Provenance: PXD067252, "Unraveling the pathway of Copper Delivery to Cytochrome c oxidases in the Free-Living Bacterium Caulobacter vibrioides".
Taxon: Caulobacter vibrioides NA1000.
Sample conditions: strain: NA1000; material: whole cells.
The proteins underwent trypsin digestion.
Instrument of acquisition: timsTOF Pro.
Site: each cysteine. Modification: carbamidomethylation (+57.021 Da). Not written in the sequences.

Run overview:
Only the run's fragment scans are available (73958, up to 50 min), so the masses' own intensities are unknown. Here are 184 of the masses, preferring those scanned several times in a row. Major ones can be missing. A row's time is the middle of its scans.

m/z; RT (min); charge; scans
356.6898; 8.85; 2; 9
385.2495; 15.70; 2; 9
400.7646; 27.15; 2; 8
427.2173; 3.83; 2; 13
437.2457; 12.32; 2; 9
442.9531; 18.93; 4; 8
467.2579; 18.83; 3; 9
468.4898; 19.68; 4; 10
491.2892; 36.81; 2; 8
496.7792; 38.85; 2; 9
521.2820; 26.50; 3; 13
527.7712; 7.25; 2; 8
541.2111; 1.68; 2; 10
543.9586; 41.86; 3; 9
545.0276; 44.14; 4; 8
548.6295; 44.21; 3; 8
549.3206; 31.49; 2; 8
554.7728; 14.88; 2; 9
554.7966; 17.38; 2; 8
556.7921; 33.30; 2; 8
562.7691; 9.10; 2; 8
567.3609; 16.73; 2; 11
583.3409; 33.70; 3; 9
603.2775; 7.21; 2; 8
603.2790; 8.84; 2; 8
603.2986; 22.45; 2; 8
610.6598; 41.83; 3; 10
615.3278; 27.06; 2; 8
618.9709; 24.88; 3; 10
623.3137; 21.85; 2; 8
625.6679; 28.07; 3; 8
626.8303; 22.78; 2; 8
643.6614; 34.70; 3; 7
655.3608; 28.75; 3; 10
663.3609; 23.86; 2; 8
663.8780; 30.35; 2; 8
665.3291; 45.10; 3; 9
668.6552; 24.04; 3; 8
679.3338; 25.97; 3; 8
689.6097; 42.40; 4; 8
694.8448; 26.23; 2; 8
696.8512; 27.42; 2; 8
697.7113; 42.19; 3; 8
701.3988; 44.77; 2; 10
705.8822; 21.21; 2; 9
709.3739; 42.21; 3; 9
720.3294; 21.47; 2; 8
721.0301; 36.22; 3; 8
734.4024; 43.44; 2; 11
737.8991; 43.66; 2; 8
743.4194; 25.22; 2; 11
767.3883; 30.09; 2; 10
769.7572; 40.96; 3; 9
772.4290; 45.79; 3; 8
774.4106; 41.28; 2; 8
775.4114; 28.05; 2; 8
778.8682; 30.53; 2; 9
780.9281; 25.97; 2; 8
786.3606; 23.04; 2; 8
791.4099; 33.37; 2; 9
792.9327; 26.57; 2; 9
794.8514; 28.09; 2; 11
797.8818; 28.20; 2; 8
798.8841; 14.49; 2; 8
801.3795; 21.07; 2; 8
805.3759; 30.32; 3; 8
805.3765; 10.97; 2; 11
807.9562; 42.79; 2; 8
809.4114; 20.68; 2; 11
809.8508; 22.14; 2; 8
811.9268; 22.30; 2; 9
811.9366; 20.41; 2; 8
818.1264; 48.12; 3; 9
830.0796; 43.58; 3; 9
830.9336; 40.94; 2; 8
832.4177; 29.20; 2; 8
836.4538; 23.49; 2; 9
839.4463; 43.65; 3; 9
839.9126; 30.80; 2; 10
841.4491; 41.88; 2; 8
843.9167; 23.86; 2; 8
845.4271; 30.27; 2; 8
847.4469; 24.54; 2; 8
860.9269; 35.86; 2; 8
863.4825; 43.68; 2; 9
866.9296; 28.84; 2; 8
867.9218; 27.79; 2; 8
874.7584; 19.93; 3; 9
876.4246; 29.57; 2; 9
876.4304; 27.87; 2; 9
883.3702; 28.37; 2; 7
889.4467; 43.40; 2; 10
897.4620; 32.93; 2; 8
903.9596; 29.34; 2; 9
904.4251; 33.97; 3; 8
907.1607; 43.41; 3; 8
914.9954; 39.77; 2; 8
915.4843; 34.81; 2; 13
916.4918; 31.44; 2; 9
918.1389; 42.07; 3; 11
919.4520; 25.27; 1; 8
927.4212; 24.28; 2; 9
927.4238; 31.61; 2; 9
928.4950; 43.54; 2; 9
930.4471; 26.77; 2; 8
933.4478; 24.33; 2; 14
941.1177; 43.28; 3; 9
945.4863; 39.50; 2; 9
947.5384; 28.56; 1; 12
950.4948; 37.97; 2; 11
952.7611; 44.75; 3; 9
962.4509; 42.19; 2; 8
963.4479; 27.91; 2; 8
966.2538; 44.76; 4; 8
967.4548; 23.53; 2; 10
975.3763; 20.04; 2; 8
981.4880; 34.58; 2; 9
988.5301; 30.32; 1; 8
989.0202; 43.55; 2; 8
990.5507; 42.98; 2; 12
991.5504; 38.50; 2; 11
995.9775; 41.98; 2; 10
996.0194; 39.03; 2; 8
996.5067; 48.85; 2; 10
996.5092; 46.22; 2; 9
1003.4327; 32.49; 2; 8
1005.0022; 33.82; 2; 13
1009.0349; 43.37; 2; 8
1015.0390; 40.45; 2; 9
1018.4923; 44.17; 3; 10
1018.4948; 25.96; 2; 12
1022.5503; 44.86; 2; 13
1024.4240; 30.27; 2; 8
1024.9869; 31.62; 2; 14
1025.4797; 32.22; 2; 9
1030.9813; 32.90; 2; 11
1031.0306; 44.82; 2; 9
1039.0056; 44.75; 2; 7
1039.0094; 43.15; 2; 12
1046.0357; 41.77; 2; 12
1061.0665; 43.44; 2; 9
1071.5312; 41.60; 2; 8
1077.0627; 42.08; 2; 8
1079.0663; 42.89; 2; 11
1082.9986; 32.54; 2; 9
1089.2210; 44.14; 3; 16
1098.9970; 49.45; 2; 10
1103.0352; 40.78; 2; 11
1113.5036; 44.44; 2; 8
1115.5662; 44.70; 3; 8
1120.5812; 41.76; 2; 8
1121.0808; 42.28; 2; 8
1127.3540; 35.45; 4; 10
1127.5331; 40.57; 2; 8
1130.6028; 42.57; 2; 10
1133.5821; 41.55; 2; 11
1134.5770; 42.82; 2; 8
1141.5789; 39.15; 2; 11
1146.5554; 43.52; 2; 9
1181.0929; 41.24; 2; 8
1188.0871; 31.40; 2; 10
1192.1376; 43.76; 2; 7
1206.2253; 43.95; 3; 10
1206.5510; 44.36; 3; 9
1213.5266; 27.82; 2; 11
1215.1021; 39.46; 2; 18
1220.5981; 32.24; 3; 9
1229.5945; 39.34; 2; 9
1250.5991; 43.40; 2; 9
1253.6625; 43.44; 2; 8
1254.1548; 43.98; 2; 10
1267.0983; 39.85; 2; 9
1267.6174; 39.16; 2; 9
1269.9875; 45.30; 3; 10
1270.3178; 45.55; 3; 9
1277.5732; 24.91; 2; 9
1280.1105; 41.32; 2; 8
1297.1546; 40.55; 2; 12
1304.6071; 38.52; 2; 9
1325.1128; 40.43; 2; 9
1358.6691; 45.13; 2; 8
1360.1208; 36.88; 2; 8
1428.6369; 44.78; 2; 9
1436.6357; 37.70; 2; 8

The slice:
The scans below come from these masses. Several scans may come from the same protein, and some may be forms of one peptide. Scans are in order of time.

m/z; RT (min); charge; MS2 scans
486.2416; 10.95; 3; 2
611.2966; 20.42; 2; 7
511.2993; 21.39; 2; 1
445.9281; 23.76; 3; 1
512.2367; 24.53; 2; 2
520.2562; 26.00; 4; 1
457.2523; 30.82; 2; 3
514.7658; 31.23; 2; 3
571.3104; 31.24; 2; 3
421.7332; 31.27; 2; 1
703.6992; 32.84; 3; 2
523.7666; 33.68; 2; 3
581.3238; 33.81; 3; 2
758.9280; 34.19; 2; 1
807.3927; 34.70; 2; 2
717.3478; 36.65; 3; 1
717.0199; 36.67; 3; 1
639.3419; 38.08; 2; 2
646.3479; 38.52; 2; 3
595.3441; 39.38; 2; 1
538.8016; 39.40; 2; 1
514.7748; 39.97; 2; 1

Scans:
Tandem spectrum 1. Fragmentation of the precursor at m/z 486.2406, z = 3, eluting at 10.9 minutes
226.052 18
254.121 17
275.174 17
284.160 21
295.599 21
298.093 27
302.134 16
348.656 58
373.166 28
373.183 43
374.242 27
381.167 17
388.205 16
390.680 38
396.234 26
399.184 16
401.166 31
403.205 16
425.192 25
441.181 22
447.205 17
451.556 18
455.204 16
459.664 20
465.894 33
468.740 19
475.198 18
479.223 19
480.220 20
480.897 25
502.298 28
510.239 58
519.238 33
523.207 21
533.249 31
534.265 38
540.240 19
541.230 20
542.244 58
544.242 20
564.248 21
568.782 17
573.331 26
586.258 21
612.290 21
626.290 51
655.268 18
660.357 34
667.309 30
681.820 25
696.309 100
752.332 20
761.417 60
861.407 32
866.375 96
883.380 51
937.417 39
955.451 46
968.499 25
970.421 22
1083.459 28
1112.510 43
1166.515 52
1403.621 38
Suggested sequence: RTDHGETSAQVAGK
P(correct): 0.99
Interpreted peaks:
275.174 → y3+
348.656 → b6++
373.183 → b3+
374.242 → y4+
399.184 → b7++
502.298 → y5+
510.239 → b4+
533.249 → b10-H2O++
534.265 → y11-NH3++
542.244 → b10++
573.331 → y6+
660.357 → y7+
696.309 → b6+
761.417 → y8+
866.375 → b8-H2O+
937.417 → b9-H2O+

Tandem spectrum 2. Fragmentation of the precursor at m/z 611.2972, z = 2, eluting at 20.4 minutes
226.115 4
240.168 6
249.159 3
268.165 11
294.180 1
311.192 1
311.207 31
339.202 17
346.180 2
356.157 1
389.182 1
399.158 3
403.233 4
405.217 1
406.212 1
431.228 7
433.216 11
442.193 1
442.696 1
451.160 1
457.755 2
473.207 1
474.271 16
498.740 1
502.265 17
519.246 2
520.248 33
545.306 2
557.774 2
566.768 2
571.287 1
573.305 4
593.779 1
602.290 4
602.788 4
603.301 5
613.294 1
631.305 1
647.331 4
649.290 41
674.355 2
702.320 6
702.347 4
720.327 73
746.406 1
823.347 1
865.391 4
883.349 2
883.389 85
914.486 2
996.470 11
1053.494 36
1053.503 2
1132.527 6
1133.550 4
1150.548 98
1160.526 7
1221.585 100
Suggested sequence: APGLYAESSNGR
P(correct): 0.99
Interpreted peaks:
226.115 → b3+
268.165 → PGL internal
311.207 → a4+
339.202 → b4+
346.180 → y3+
431.228 → PGLY internal
433.216 → y4+
474.271 → a5+
498.740 → y9++
502.265 → b5+
520.248 → y5+
545.306 → a6+
566.768 → y11-H2O++
573.305 → b6+
602.290 → precursor-H2O++
602.788 → precursor-NH3++
631.305 → PGLYAE internal
649.290 → y6+
674.355 → a7+
702.320 → y7-H2O+
702.347 → b7+
720.327 → y7+
883.389 → y8+
996.470 → y9+
1053.494 → y10+
1132.527 → y11-H2O+
1150.548 → y11+
1221.585 → precursor+

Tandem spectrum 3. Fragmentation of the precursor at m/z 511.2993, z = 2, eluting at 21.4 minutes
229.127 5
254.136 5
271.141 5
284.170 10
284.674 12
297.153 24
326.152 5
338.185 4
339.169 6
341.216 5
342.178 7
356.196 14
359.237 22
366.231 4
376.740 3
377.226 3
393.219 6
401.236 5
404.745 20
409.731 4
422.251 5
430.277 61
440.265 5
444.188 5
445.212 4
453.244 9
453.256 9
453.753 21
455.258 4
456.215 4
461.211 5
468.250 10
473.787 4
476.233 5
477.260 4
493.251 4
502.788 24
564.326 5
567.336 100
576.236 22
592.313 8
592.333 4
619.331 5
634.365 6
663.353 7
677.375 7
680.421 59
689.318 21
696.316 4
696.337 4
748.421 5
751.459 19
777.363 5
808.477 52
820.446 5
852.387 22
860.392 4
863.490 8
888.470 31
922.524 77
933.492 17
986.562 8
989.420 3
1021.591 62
Suggested sequence: VNGALHALAR
P(correct): 0.99
Interpreted peaks:
229.127 → y2-NH3+
271.141 → b3+
284.170 → y5++
342.178 → b4+
356.196 → NGAL internal
359.237 → y3+
404.745 → y8++
430.277 → y4+
453.256 → y9-NH3++
455.258 → b5+
502.788 → precursor-NH3++
564.326 → a6+
567.336 → y5+
592.313 → b6+
663.353 → b7+
680.421 → y6+
751.459 → y7+
808.477 → y8+
922.524 → y9+
1021.591 → precursor+

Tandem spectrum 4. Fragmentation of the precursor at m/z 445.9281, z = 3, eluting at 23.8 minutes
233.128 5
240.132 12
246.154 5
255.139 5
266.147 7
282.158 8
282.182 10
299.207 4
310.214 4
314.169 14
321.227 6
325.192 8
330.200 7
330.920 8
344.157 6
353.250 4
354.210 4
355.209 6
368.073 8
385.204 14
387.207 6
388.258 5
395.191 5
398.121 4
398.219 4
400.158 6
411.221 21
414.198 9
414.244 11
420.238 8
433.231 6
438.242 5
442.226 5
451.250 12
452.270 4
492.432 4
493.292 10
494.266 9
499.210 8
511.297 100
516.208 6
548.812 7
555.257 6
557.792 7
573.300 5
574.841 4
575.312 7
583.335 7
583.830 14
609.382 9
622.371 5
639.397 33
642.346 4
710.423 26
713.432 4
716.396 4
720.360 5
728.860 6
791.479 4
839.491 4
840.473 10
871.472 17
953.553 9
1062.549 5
Suggested sequence: AVAAALEAKPPAAR
P(correct): 0.99
Interpreted peaks:
240.132 → PAA internal
246.154 → y2+
266.147 → PPA internal
314.169 → ALE internal
385.204 → AALE internal
414.244 → y4+
420.238 → y8++
494.266 → y5-NH3+
511.297 → y5+
583.335 → y12++
710.423 → y7+

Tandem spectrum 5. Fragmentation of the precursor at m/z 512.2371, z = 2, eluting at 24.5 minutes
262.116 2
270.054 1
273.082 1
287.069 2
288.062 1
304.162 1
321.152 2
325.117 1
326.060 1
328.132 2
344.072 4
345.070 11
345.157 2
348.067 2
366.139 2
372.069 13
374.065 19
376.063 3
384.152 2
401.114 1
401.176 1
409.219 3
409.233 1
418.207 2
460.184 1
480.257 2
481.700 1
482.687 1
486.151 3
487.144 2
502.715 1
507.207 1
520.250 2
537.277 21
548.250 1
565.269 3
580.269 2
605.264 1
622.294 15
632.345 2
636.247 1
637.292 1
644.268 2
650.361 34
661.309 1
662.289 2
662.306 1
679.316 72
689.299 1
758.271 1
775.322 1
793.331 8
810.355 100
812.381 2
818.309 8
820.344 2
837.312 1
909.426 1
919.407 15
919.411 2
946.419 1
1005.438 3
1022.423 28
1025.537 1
Suggested sequence: NVMGGFNER
P(correct): 0.99
Interpreted peaks:
304.162 → y2+
328.132 → b3-NH3+
345.157 → b3+
401.176 → y3-NH3+
418.207 → y3+
548.250 → y4-NH3+
565.269 → y4+
605.264 → y5-NH3+
622.294 → y5+
661.309 → y6-H2O+
662.289 → y6-NH3+
679.316 → y6+
793.331 → y7-NH3+
810.355 → y7+
909.426 → y8+

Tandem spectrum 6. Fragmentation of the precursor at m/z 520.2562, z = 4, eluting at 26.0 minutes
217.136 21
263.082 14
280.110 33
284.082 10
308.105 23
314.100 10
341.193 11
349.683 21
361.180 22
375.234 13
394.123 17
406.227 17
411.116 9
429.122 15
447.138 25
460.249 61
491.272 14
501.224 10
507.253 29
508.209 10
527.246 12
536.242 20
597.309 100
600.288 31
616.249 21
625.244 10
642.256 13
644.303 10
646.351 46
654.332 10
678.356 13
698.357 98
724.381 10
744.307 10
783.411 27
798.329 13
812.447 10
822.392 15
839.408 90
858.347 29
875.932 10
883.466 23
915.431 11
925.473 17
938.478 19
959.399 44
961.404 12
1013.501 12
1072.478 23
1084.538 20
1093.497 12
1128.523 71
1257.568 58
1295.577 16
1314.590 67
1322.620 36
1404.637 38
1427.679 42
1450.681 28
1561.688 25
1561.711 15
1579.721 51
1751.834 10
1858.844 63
Suggested sequence: LSQAVEGAHLLTGGQDCHGK
P(correct): 0.99
Interpreted peaks:
341.193 → y3+
501.224 → y4+
527.246 → y15+++
616.249 → y5+
744.307 → y6+
858.347 → y8+
959.399 → y9+
1072.478 → y10+
1322.620 → y12+
1450.681 → y14+
1561.711 → y15-H2O+
1579.721 → y15+

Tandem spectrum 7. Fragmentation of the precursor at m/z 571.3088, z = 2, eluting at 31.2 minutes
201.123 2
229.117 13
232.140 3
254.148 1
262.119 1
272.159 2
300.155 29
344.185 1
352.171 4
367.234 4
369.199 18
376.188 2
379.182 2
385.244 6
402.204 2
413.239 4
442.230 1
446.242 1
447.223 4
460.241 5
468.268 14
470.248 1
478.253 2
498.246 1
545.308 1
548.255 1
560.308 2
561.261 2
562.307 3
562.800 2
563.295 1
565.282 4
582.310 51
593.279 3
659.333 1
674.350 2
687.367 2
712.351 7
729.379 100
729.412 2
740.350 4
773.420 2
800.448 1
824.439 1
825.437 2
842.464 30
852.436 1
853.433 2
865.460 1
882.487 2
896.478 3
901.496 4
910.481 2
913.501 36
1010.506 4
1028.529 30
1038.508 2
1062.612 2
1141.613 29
Suggested sequence: LDALFNVHGR
P(correct): 0.99
Interpreted peaks:
201.123 → a2+
229.117 → b2+
232.140 → y2+
262.119 → FN internal
272.159 → a3+
300.155 → b3+
352.171 → y3-NH3+
369.199 → y3+
385.244 → a4+
413.239 → b4+
446.242 → ALFN internal
447.223 → DALF internal
468.268 → y4+
498.246 → FNVH internal
560.308 → b5+
562.307 → precursor-H2O++
562.800 → precursor-NH3++
565.282 → y5-NH3+
582.310 → y5+
674.350 → b6+
712.351 → y6-NH3+
729.379 → y6+
773.420 → b7+
825.437 → y7-NH3+
842.464 → y7+
882.487 → a8+
896.478 → y8-NH3+
910.481 → b8+
913.501 → y8+
1028.529 → y9+
1141.613 → precursor+

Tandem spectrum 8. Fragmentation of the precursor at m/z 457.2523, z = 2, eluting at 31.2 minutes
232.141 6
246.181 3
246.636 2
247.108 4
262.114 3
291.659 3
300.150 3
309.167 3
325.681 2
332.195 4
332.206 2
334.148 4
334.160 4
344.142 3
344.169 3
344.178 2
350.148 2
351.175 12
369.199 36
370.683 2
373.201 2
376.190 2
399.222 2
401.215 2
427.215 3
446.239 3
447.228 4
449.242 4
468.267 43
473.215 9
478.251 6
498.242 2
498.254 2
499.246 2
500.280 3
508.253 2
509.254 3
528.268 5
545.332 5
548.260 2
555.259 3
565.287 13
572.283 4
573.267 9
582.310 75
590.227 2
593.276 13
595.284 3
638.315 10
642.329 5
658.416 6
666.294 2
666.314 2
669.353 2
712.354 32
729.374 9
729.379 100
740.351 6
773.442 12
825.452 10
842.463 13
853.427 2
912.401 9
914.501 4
Compared with scan 7, the neutral mass is about 228.11 Da lighter. Recurring here: scan 7's y2+, y3+, y4+, y5+, y6+ and y7+. Shifted by that mass: that scan's b5+ to 332.195 (b3+ here), b6+ to 446.239 (b4+ here).
Suggested sequence: ALFNVHGR
P(correct): 0.99
Interpreted peaks:
232.141 → y2+
291.659 → y5++
332.195 → b3+
351.175 → NVH internal
369.199 → y3+
446.239 → b4+
468.267 → y4+
498.242 → FNVH internal
565.287 → y5-NH3+
582.310 → y5+
712.354 → y6-NH3+
729.379 → y6+
842.463 → y7+

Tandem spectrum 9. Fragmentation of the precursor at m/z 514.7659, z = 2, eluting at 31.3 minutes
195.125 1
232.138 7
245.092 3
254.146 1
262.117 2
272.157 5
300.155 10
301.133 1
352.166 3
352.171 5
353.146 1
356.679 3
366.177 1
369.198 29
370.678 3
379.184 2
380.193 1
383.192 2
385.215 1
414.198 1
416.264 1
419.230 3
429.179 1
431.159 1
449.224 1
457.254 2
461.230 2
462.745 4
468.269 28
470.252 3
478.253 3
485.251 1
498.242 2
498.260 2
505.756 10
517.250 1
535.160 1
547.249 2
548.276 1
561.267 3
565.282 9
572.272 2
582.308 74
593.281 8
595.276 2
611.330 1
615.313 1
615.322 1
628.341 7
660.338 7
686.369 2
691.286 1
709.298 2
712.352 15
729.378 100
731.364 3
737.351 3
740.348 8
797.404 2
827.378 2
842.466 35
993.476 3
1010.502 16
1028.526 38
Compared with scan 7, this peptide measures about 113.09 Da lighter. The peaks in common include that scan's y2+, y3+, y4+, y5+, y6+ and y7+. Moved by the same mass: that scan's b4+ to 300.155 (b3+ here), b6+ to 561.267 (b5+ here), b7+ to 660.338 (b6+ here), b8+ to 797.404 (b7+ here).
Suggested sequence: DALFNVHGR
P(correct): 0.99
Interpreted peaks:
232.138 → y2+
262.117 → FN internal
272.157 → a3+
300.155 → b3+
352.171 → y3-NH3+
356.679 → y6-NH3++
369.198 → y3+
457.254 → y8++
468.269 → y4+
505.756 → precursor-H2O++
561.267 → b5+
565.282 → y5-NH3+
582.308 → y5+
660.338 → b6+
712.352 → y6-NH3+
729.378 → y6+
797.404 → b7+
842.466 → y7+
1028.526 → precursor+

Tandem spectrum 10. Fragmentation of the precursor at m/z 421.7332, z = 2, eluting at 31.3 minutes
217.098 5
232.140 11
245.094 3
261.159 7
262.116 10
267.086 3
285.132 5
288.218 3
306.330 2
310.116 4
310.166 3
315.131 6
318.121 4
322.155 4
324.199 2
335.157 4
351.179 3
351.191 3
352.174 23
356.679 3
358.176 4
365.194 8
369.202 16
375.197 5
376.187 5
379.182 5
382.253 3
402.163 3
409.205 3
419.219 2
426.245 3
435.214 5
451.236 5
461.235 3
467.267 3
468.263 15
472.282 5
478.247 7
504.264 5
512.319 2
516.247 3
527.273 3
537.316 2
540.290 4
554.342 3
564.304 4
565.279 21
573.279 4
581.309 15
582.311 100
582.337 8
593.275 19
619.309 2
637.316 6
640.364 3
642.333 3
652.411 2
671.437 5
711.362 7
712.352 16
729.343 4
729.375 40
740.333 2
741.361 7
Against scan 8, the neutral mass is about 71.04 Da lighter. Recurring here: scan 8's y2+, y3+, y4+, y5+ and y6+. Shifted by that mass: scan 8's b3+ to 261.159 (b2+ here), b4+ to 375.197 (b3+ here).
Suggested sequence: LFNVHGR
P(correct): 0.99
Interpreted peaks:
232.140 → y2+
261.159 → b2+
262.116 → FN internal
351.179 → NVH internal
352.174 → y3-NH3+
356.679 → y6-NH3++
358.176 → b3-NH3+
365.194 → y6++
369.202 → y3+
375.197 → b3+
451.236 → y4-NH3+
468.263 → y4+
565.279 → y5-NH3+
582.311 → y5+
712.352 → y6-NH3+
729.375 → y6+

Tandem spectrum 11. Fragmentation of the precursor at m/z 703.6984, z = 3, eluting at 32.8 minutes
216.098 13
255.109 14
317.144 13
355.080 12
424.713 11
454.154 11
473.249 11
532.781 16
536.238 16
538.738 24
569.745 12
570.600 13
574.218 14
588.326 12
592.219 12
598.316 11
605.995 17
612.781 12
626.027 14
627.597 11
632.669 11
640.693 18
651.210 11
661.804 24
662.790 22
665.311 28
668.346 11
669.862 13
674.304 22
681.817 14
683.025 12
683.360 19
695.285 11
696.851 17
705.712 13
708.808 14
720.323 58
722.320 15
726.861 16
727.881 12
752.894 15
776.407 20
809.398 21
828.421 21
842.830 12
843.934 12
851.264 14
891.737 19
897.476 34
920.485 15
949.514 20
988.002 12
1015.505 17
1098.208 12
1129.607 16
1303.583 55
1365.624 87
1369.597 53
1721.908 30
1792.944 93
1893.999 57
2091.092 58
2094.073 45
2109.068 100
Suggested sequence: NTTAGIVKFDTIKPSEEMK
P(correct): 0.90
Interpreted peaks:
216.098 → b2+
317.144 → b3+
424.713 → y7++
536.238 → y4+
574.218 → PSEEM internal
720.323 → y6+
776.407 → y13++
1721.908 → y15+
1792.944 → y16+
1893.999 → y17+

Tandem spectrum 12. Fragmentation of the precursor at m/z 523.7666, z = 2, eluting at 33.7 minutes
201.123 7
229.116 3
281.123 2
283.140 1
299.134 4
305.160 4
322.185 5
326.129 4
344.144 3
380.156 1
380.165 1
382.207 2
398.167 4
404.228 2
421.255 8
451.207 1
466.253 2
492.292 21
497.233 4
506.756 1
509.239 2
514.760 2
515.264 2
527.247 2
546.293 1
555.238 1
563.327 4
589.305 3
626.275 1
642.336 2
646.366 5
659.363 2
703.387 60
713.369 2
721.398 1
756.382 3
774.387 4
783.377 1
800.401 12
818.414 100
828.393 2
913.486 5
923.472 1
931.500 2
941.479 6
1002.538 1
Suggested sequence: DLDGT[-18.0106]AAVFR
P(correct): 0.90
Interpreted peaks:
201.123 → a2+
229.116 → b2+
283.140 → GT[-18.0106]AA internal
305.160 → y2-NH3+
322.185 → y2+
326.129 → b3-H2O+
344.144 → b3+
404.228 → y3-NH3+
421.255 → y3+
466.253 → y9++
492.292 → y4+
514.760 → precursor-H2O++
515.264 → precursor-H2O++ isotope
527.247 → a6+
555.238 → b6+
563.327 → y5+
626.275 → b7+
646.366 → y6+
703.387 → y7+
800.401 → y8-H2O+
818.414 → y8+
913.486 → y9-H2O+
931.500 → y9+

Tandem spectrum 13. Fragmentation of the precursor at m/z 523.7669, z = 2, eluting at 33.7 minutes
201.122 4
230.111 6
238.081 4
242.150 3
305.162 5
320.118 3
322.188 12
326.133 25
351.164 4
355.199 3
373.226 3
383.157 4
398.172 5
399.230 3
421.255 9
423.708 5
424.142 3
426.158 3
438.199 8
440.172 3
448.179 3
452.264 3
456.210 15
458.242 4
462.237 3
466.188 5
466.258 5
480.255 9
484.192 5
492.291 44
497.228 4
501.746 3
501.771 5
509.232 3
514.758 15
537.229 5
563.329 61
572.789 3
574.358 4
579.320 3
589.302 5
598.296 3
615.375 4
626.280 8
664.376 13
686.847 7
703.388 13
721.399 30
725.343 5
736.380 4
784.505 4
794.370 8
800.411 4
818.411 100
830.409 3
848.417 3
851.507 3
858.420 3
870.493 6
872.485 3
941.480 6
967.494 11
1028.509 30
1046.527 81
The same precursor as scan 12 and at about the same time. A modification may sit on another residue here, which would move the fragments between the two sites. Recurring here: scan 12's b7+, y2+, y3+, y4+, y5+, y8+ and y9++.
Suggested sequence: DLD[-18.0106]GTAAVFR
P(correct): 0.90
Interpreted peaks:
201.122 → a2+
230.111 → GTA internal
242.150 → AAV internal
305.162 → y2-NH3+
322.188 → y2+
326.133 → b3+
383.157 → b4+
421.255 → y3+
466.188 → b5-H2O+
466.258 → y9++
492.291 → y4+
514.758 → precursor-H2O++
537.229 → b6-H2O+
563.329 → y5+
626.280 → b7+
664.376 → y6+
703.388 → y7-H2O+
721.399 → y7+
725.343 → b8+
800.411 → y8-H2O+
818.411 → y8+
1046.527 → precursor+

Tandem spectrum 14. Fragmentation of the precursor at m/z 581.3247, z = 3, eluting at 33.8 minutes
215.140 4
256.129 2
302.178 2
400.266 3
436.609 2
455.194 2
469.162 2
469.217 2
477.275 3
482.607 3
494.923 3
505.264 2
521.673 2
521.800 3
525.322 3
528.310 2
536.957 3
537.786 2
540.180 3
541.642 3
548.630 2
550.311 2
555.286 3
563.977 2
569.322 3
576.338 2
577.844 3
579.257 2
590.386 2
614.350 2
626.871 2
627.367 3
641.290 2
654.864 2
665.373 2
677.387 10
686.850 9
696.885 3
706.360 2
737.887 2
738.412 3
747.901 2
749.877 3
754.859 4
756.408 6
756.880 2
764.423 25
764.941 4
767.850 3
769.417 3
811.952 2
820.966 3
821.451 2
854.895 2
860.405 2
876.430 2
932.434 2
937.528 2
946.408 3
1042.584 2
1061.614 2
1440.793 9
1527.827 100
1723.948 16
Suggested sequence: TLSSTTPRPLIAGNWK
P(correct): 0.90
Interpreted peaks:
215.140 → b2+
576.338 → y10++
626.871 → y11++
677.387 → y12++
696.885 → b14-NH3++
764.423 → y14++
811.952 → y15-H2O++
820.966 → y15++
1440.793 → y13+
1527.827 → y14+

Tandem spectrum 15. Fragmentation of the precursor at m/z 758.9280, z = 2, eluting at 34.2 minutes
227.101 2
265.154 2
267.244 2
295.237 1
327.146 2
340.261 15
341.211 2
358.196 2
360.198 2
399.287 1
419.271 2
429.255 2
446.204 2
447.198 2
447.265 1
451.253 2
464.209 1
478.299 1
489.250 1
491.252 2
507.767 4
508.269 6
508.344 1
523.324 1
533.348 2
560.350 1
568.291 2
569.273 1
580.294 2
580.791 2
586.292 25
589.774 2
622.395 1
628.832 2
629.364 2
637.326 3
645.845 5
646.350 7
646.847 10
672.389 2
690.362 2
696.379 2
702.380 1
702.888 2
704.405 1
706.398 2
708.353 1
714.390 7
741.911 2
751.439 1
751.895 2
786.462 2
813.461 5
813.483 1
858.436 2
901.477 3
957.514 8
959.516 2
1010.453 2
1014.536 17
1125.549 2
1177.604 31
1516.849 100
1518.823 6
Suggested sequence: LILYGGSVKPENAR
P(correct): 0.99
Interpreted peaks:
227.101 → PE internal
340.261 → b3+
360.198 → y3+
489.250 → y4+
507.767 → y10++
560.350 → b5+
568.291 → y5-H2O+
569.273 → y5-NH3+
580.294 → y11-H2O++
580.791 → y11-NH3++
586.292 → y5+
637.326 → y12-NH3++
645.845 → y12++
646.350 → y12++ isotope
646.847 → y12++ 2nd isotope
696.379 → y6-H2O+
702.380 → y13++
702.888 → y13++ isotope
704.405 → b7+
714.390 → y6+
813.461 → y7+
957.514 → y9+
1014.536 → y10+
1177.604 → y11+
1516.849 → precursor+

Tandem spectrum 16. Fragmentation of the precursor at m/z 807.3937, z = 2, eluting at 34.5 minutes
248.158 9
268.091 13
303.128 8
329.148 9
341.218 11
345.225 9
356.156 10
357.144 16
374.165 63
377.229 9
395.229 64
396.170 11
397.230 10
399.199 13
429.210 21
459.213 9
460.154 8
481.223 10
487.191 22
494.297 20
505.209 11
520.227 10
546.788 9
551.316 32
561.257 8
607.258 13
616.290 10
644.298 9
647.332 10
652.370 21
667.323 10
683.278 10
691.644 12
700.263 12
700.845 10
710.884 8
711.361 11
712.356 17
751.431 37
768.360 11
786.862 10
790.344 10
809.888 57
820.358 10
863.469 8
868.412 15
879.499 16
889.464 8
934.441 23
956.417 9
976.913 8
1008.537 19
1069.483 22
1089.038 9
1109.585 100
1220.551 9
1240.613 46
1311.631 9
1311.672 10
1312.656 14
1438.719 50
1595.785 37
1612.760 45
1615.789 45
Suggested sequence: SSQAMTEQVTGVFTK
P(correct): 0.99
Interpreted peaks:
248.158 → y2+
303.128 → b3+
356.156 → b4-H2O+
357.144 → b4-NH3+
374.165 → b4+
395.229 → y3+
487.191 → b5-H2O+
494.297 → y4+
505.209 → b5+
546.788 → y10-NH3++
551.316 → y5+
647.332 → y12-H2O++
652.370 → y6+
711.361 → y13-H2O++
751.431 → y7+
879.499 → y8+
1008.537 → y9+
1109.585 → y10+
1240.613 → y11+
1311.672 → y12+

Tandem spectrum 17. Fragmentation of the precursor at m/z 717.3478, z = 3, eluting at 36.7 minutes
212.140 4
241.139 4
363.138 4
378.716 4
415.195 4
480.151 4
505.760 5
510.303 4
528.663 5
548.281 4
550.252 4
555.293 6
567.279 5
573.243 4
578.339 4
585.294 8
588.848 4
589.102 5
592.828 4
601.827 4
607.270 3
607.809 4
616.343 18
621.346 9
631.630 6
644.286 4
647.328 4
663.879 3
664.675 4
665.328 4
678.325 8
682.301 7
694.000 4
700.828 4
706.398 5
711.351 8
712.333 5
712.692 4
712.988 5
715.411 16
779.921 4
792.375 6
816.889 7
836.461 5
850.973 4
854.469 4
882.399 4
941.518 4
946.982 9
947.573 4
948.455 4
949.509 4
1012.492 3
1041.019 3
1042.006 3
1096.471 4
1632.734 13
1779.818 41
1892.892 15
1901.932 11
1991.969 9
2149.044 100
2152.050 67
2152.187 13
Suggested sequence: ASVLFQHRDDWIDN[+0.9840]GFTK
P(correct): 0.65
Lower-ranked matches: other (0.35)
Interpreted peaks:
415.195 → DWI internal
550.252 → y5-NH3+
567.279 → y5+
573.243 → RDDW internal
585.294 → b10++
678.325 → b11++
682.301 → y6+
711.351 → precursor-H2O+++
792.375 → b13++
816.889 → y13++
1632.734 → y13+
1779.818 → y14+
1892.892 → y15+
1991.969 → y16+

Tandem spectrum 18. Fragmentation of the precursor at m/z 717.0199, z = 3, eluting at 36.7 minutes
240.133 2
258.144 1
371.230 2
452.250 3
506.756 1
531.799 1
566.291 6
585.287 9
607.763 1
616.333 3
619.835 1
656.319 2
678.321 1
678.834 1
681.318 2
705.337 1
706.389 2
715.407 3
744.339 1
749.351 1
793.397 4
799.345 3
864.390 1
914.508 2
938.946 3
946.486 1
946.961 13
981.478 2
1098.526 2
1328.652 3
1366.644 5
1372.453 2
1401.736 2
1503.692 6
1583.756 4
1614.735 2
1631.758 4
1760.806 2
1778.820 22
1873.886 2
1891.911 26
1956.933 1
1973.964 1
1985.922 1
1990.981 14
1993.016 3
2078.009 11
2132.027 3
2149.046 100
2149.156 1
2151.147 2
Suggested sequence: ASVLFQHRDDWIDNGFTK
P(correct): 0.99
Interpreted peaks:
240.133 → b3-H2O+
258.144 → b3+
371.230 → b4+
452.250 → y4+
566.291 → y5+
585.287 → b10++
678.321 → b11++
681.318 → y6+
1366.644 → y11+
1503.692 → y12+
1583.756 → b13+
1614.735 → y13-NH3+
1631.758 → y13+
1760.806 → y14-H2O+
1778.820 → y14+
1873.886 → y15-H2O+
1891.911 → y15+
1973.964 → y16-NH3+
1985.922 → b17-NH3+
1990.981 → y16+
2078.009 → y17+
2149.046 → precursor+

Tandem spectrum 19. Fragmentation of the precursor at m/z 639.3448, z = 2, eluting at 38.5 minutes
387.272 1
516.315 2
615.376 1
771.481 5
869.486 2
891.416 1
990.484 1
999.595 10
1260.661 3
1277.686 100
Suggested sequence: YDLDRVEVLR
P(correct): 0.99
Interpreted peaks:
387.272 → y3+
516.315 → y4+
615.376 → y5+
771.481 → y6+
869.486 → y7-NH3+
891.416 → b7+
990.484 → b8+
999.595 → y8+
1277.686 → precursor+

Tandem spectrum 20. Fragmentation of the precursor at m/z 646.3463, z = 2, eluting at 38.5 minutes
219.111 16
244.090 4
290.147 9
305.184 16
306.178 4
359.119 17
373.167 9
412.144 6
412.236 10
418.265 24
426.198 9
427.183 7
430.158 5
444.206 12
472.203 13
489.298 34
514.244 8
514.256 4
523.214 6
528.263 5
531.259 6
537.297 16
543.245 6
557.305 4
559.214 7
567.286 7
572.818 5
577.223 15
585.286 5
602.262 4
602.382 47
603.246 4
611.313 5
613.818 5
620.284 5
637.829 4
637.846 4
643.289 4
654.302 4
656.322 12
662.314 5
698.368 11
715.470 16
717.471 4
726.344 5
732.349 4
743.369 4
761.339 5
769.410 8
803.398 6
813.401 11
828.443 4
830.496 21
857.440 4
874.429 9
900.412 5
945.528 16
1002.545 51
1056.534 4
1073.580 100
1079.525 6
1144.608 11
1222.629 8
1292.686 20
Suggested sequence: FAAGDDILALSAK
P(correct): 0.99
Interpreted peaks:
219.111 → b2+
244.090 → AGD internal
290.147 → b3+
305.184 → y3+
359.119 → AGDD internal
418.265 → y4+
489.298 → y5+
537.297 → y11++
559.214 → b6-H2O+
572.818 → y12++
577.223 → b6+
602.382 → y6+
637.829 → precursor-NH3++
715.470 → y7+
803.398 → b8+
830.496 → y8+
874.429 → b9+
945.528 → y9+
1002.545 → y10+
1056.534 → b11-H2O+
1073.580 → y11+
1144.608 → y12+

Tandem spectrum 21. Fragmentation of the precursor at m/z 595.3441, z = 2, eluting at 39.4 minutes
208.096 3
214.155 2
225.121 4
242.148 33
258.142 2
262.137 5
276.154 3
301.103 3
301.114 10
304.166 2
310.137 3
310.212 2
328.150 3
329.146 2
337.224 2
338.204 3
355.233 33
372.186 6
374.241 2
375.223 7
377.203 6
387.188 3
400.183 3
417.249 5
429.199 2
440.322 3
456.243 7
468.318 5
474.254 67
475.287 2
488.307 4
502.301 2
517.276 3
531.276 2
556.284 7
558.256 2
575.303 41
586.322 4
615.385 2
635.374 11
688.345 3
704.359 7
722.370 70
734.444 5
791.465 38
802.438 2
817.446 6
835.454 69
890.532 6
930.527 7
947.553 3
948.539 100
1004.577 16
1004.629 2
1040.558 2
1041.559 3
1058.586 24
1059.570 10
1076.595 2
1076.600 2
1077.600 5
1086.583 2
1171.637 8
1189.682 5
Suggested sequence: LQLLFTPTEK
P(correct): 0.99
Interpreted peaks:
214.155 → a2+
225.121 → b2-NH3+
242.148 → b2+
258.142 → y2-H2O+
276.154 → y2+
310.137 → PTE-H2O internal
328.150 → PTE internal
337.224 → b3-H2O+
338.204 → b3-NH3+
355.233 → b3+
374.241 → LLF internal
377.203 → y3+
429.199 → TPTE internal
440.322 → a4+
456.243 → y4-H2O+
468.318 → b4+
474.254 → y4+
475.287 → LLFT internal
502.301 → QLLF internal
575.303 → y5+
615.385 → b5+
704.359 → y6-H2O+
722.370 → y6+
817.446 → y7-H2O+
835.454 → y7+
930.527 → y8-H2O+
948.539 → y8+
1058.586 → y9-H2O+
1059.570 → y9-NH3+
1076.600 → y9+
1189.682 → precursor+
Another precursor seems to contribute: DAGGVGVFIIDK, 2+, precursor 595.82. Ions: y2+ 262.137, b4+ 301.114, y3+ 375.223, b5+ 400.183, y4+ 488.307, y5+ 635.374, y6+ 734.444, y7+ 791.465, y8+ 890.532, y9+ 947.553, y10+ 1004.577

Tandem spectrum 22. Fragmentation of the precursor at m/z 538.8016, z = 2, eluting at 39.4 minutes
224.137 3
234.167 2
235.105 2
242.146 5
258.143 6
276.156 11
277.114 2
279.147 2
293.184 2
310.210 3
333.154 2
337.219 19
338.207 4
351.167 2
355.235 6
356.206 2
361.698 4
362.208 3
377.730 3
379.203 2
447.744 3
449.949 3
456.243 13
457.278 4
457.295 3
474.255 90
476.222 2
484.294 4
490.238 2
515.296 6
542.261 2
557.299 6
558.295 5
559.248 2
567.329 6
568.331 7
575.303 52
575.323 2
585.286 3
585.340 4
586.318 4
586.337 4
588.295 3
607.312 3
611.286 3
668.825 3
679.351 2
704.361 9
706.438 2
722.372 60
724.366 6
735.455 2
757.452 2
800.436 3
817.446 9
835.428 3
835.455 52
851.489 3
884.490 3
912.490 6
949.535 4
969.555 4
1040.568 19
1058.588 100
Against scan 21, this peptide measures about 113.09 Da lighter. Recurring here: scan 21's y2+, y4+, y5+, y6+ and y7+. Moved by the same mass: scan 21's b4+ to 355.235 (b3+ here).
Suggested sequence: QLLFTPTEK
P(correct): 0.99
Interpreted peaks:
224.137 → b2-H2O+
258.143 → y2-H2O+
276.156 → y2+
279.147 → y5-H2O++
337.219 → b3-H2O+
338.207 → b3-NH3+
355.235 → b3+
362.208 → LFT internal
456.243 → y4-H2O+
474.255 → y4+
484.294 → b4-H2O+
575.303 → y5+
585.340 → b5-H2O+
586.318 → b5-NH3+
704.361 → y6-H2O+
722.372 → y6+
817.446 → y7-H2O+
835.455 → y7+
912.490 → b8-H2O+

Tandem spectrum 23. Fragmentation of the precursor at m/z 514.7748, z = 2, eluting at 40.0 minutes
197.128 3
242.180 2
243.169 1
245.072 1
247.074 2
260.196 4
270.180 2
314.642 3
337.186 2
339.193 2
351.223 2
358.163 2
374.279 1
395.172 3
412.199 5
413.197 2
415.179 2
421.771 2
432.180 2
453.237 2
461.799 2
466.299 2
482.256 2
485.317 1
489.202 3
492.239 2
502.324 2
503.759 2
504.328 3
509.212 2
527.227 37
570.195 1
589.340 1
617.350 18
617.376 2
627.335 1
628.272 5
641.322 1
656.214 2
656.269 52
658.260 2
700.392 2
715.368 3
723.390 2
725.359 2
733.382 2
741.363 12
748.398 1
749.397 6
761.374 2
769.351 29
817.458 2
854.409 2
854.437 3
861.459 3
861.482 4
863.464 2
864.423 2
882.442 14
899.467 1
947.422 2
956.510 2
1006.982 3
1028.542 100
Suggested sequence: unassigned

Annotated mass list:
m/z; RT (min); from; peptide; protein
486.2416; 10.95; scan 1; RTDHGETSAQVAGK; tpiA
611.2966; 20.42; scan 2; APGLYAESSNGR; TonB-dependent receptor (A0A0H3C9P0)
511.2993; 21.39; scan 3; VNGALHALAR; DUF2332 domain-containing protein (A0A0H3CCU0)
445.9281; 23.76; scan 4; AVAAALEAKPPAAR; tpiA
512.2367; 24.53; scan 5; NVMGGFNER; TonB-dependent receptor (A0A0H3C9P0)
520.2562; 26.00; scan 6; LSQAVEGAHLLTGGQDCHGK; tpiA
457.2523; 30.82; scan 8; ALFNVHGR; TonB-dependent receptor (A0A0H3C9P0)
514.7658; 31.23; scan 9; DALFNVHGR; TonB-dependent receptor (A0A0H3C9P0)
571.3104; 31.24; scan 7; LDALFNVHGR; TonB-dependent receptor (A0A0H3C9P0)
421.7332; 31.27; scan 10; LFNVHGR; TonB-dependent receptor (A0A0H3C9P0)
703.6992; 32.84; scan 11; NTTAGIVKFDTIKPSEEMK; TonB-dependent receptor (A0A0H3C9P0)
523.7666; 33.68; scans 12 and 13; DLD[-18.0106]GTAAVFR; TonB-dependent receptor (A0A0H3C9P0)
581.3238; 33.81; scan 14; TLSSTTPRPLIAGNWK; tpiA
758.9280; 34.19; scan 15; LILYGGSVKPENAR; tpiA
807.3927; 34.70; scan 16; SSQAMTEQVTGVFTK; ftsY
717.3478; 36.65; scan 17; ASVLFQHRDDWIDN[+0.9840]GFTK (uncertain); TonB-dependent receptor (A0A0H3C9P0), if the peptide is right
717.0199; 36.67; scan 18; ASVLFQHRDDWIDNGFTK; TonB-dependent receptor (A0A0H3C9P0)
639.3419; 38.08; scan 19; YDLDRVEVLR; TonB-dependent receptor (A0A0H3C9P0)
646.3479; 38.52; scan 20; FAAGDDILALSAK; TonB-dependent receptor (A0A0H3C9P0)
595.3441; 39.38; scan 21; LQLLFTPTEK; TonB-dependent receptor (A0A0H3C9P0)
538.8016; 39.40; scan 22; QLLFTPTEK; TonB-dependent receptor (A0A0H3C9P0)
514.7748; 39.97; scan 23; no label; -

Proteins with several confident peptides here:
- Scans 1, 4, 6, 14 and 15: 5 peptides of Triosephosphate isomerase (tpiA, Q9A733). These scans cover residues 2-17, 30-43, 56-75, 105-118 and 210-223 of its 253 residues.
- Scans 2, 5, 7, 8, 9, 10, 11, 12, 13, 18, 19, 20, 21 and 22: 13 peptides of TonB-dependent receptor (CCNA_02048, A0A0H3C9P0). These scans cover residues 71-95, 138-147, 157-175, 207-224, 227-235 and 239-268 of its 726 residues. Scan 17 may belong here too.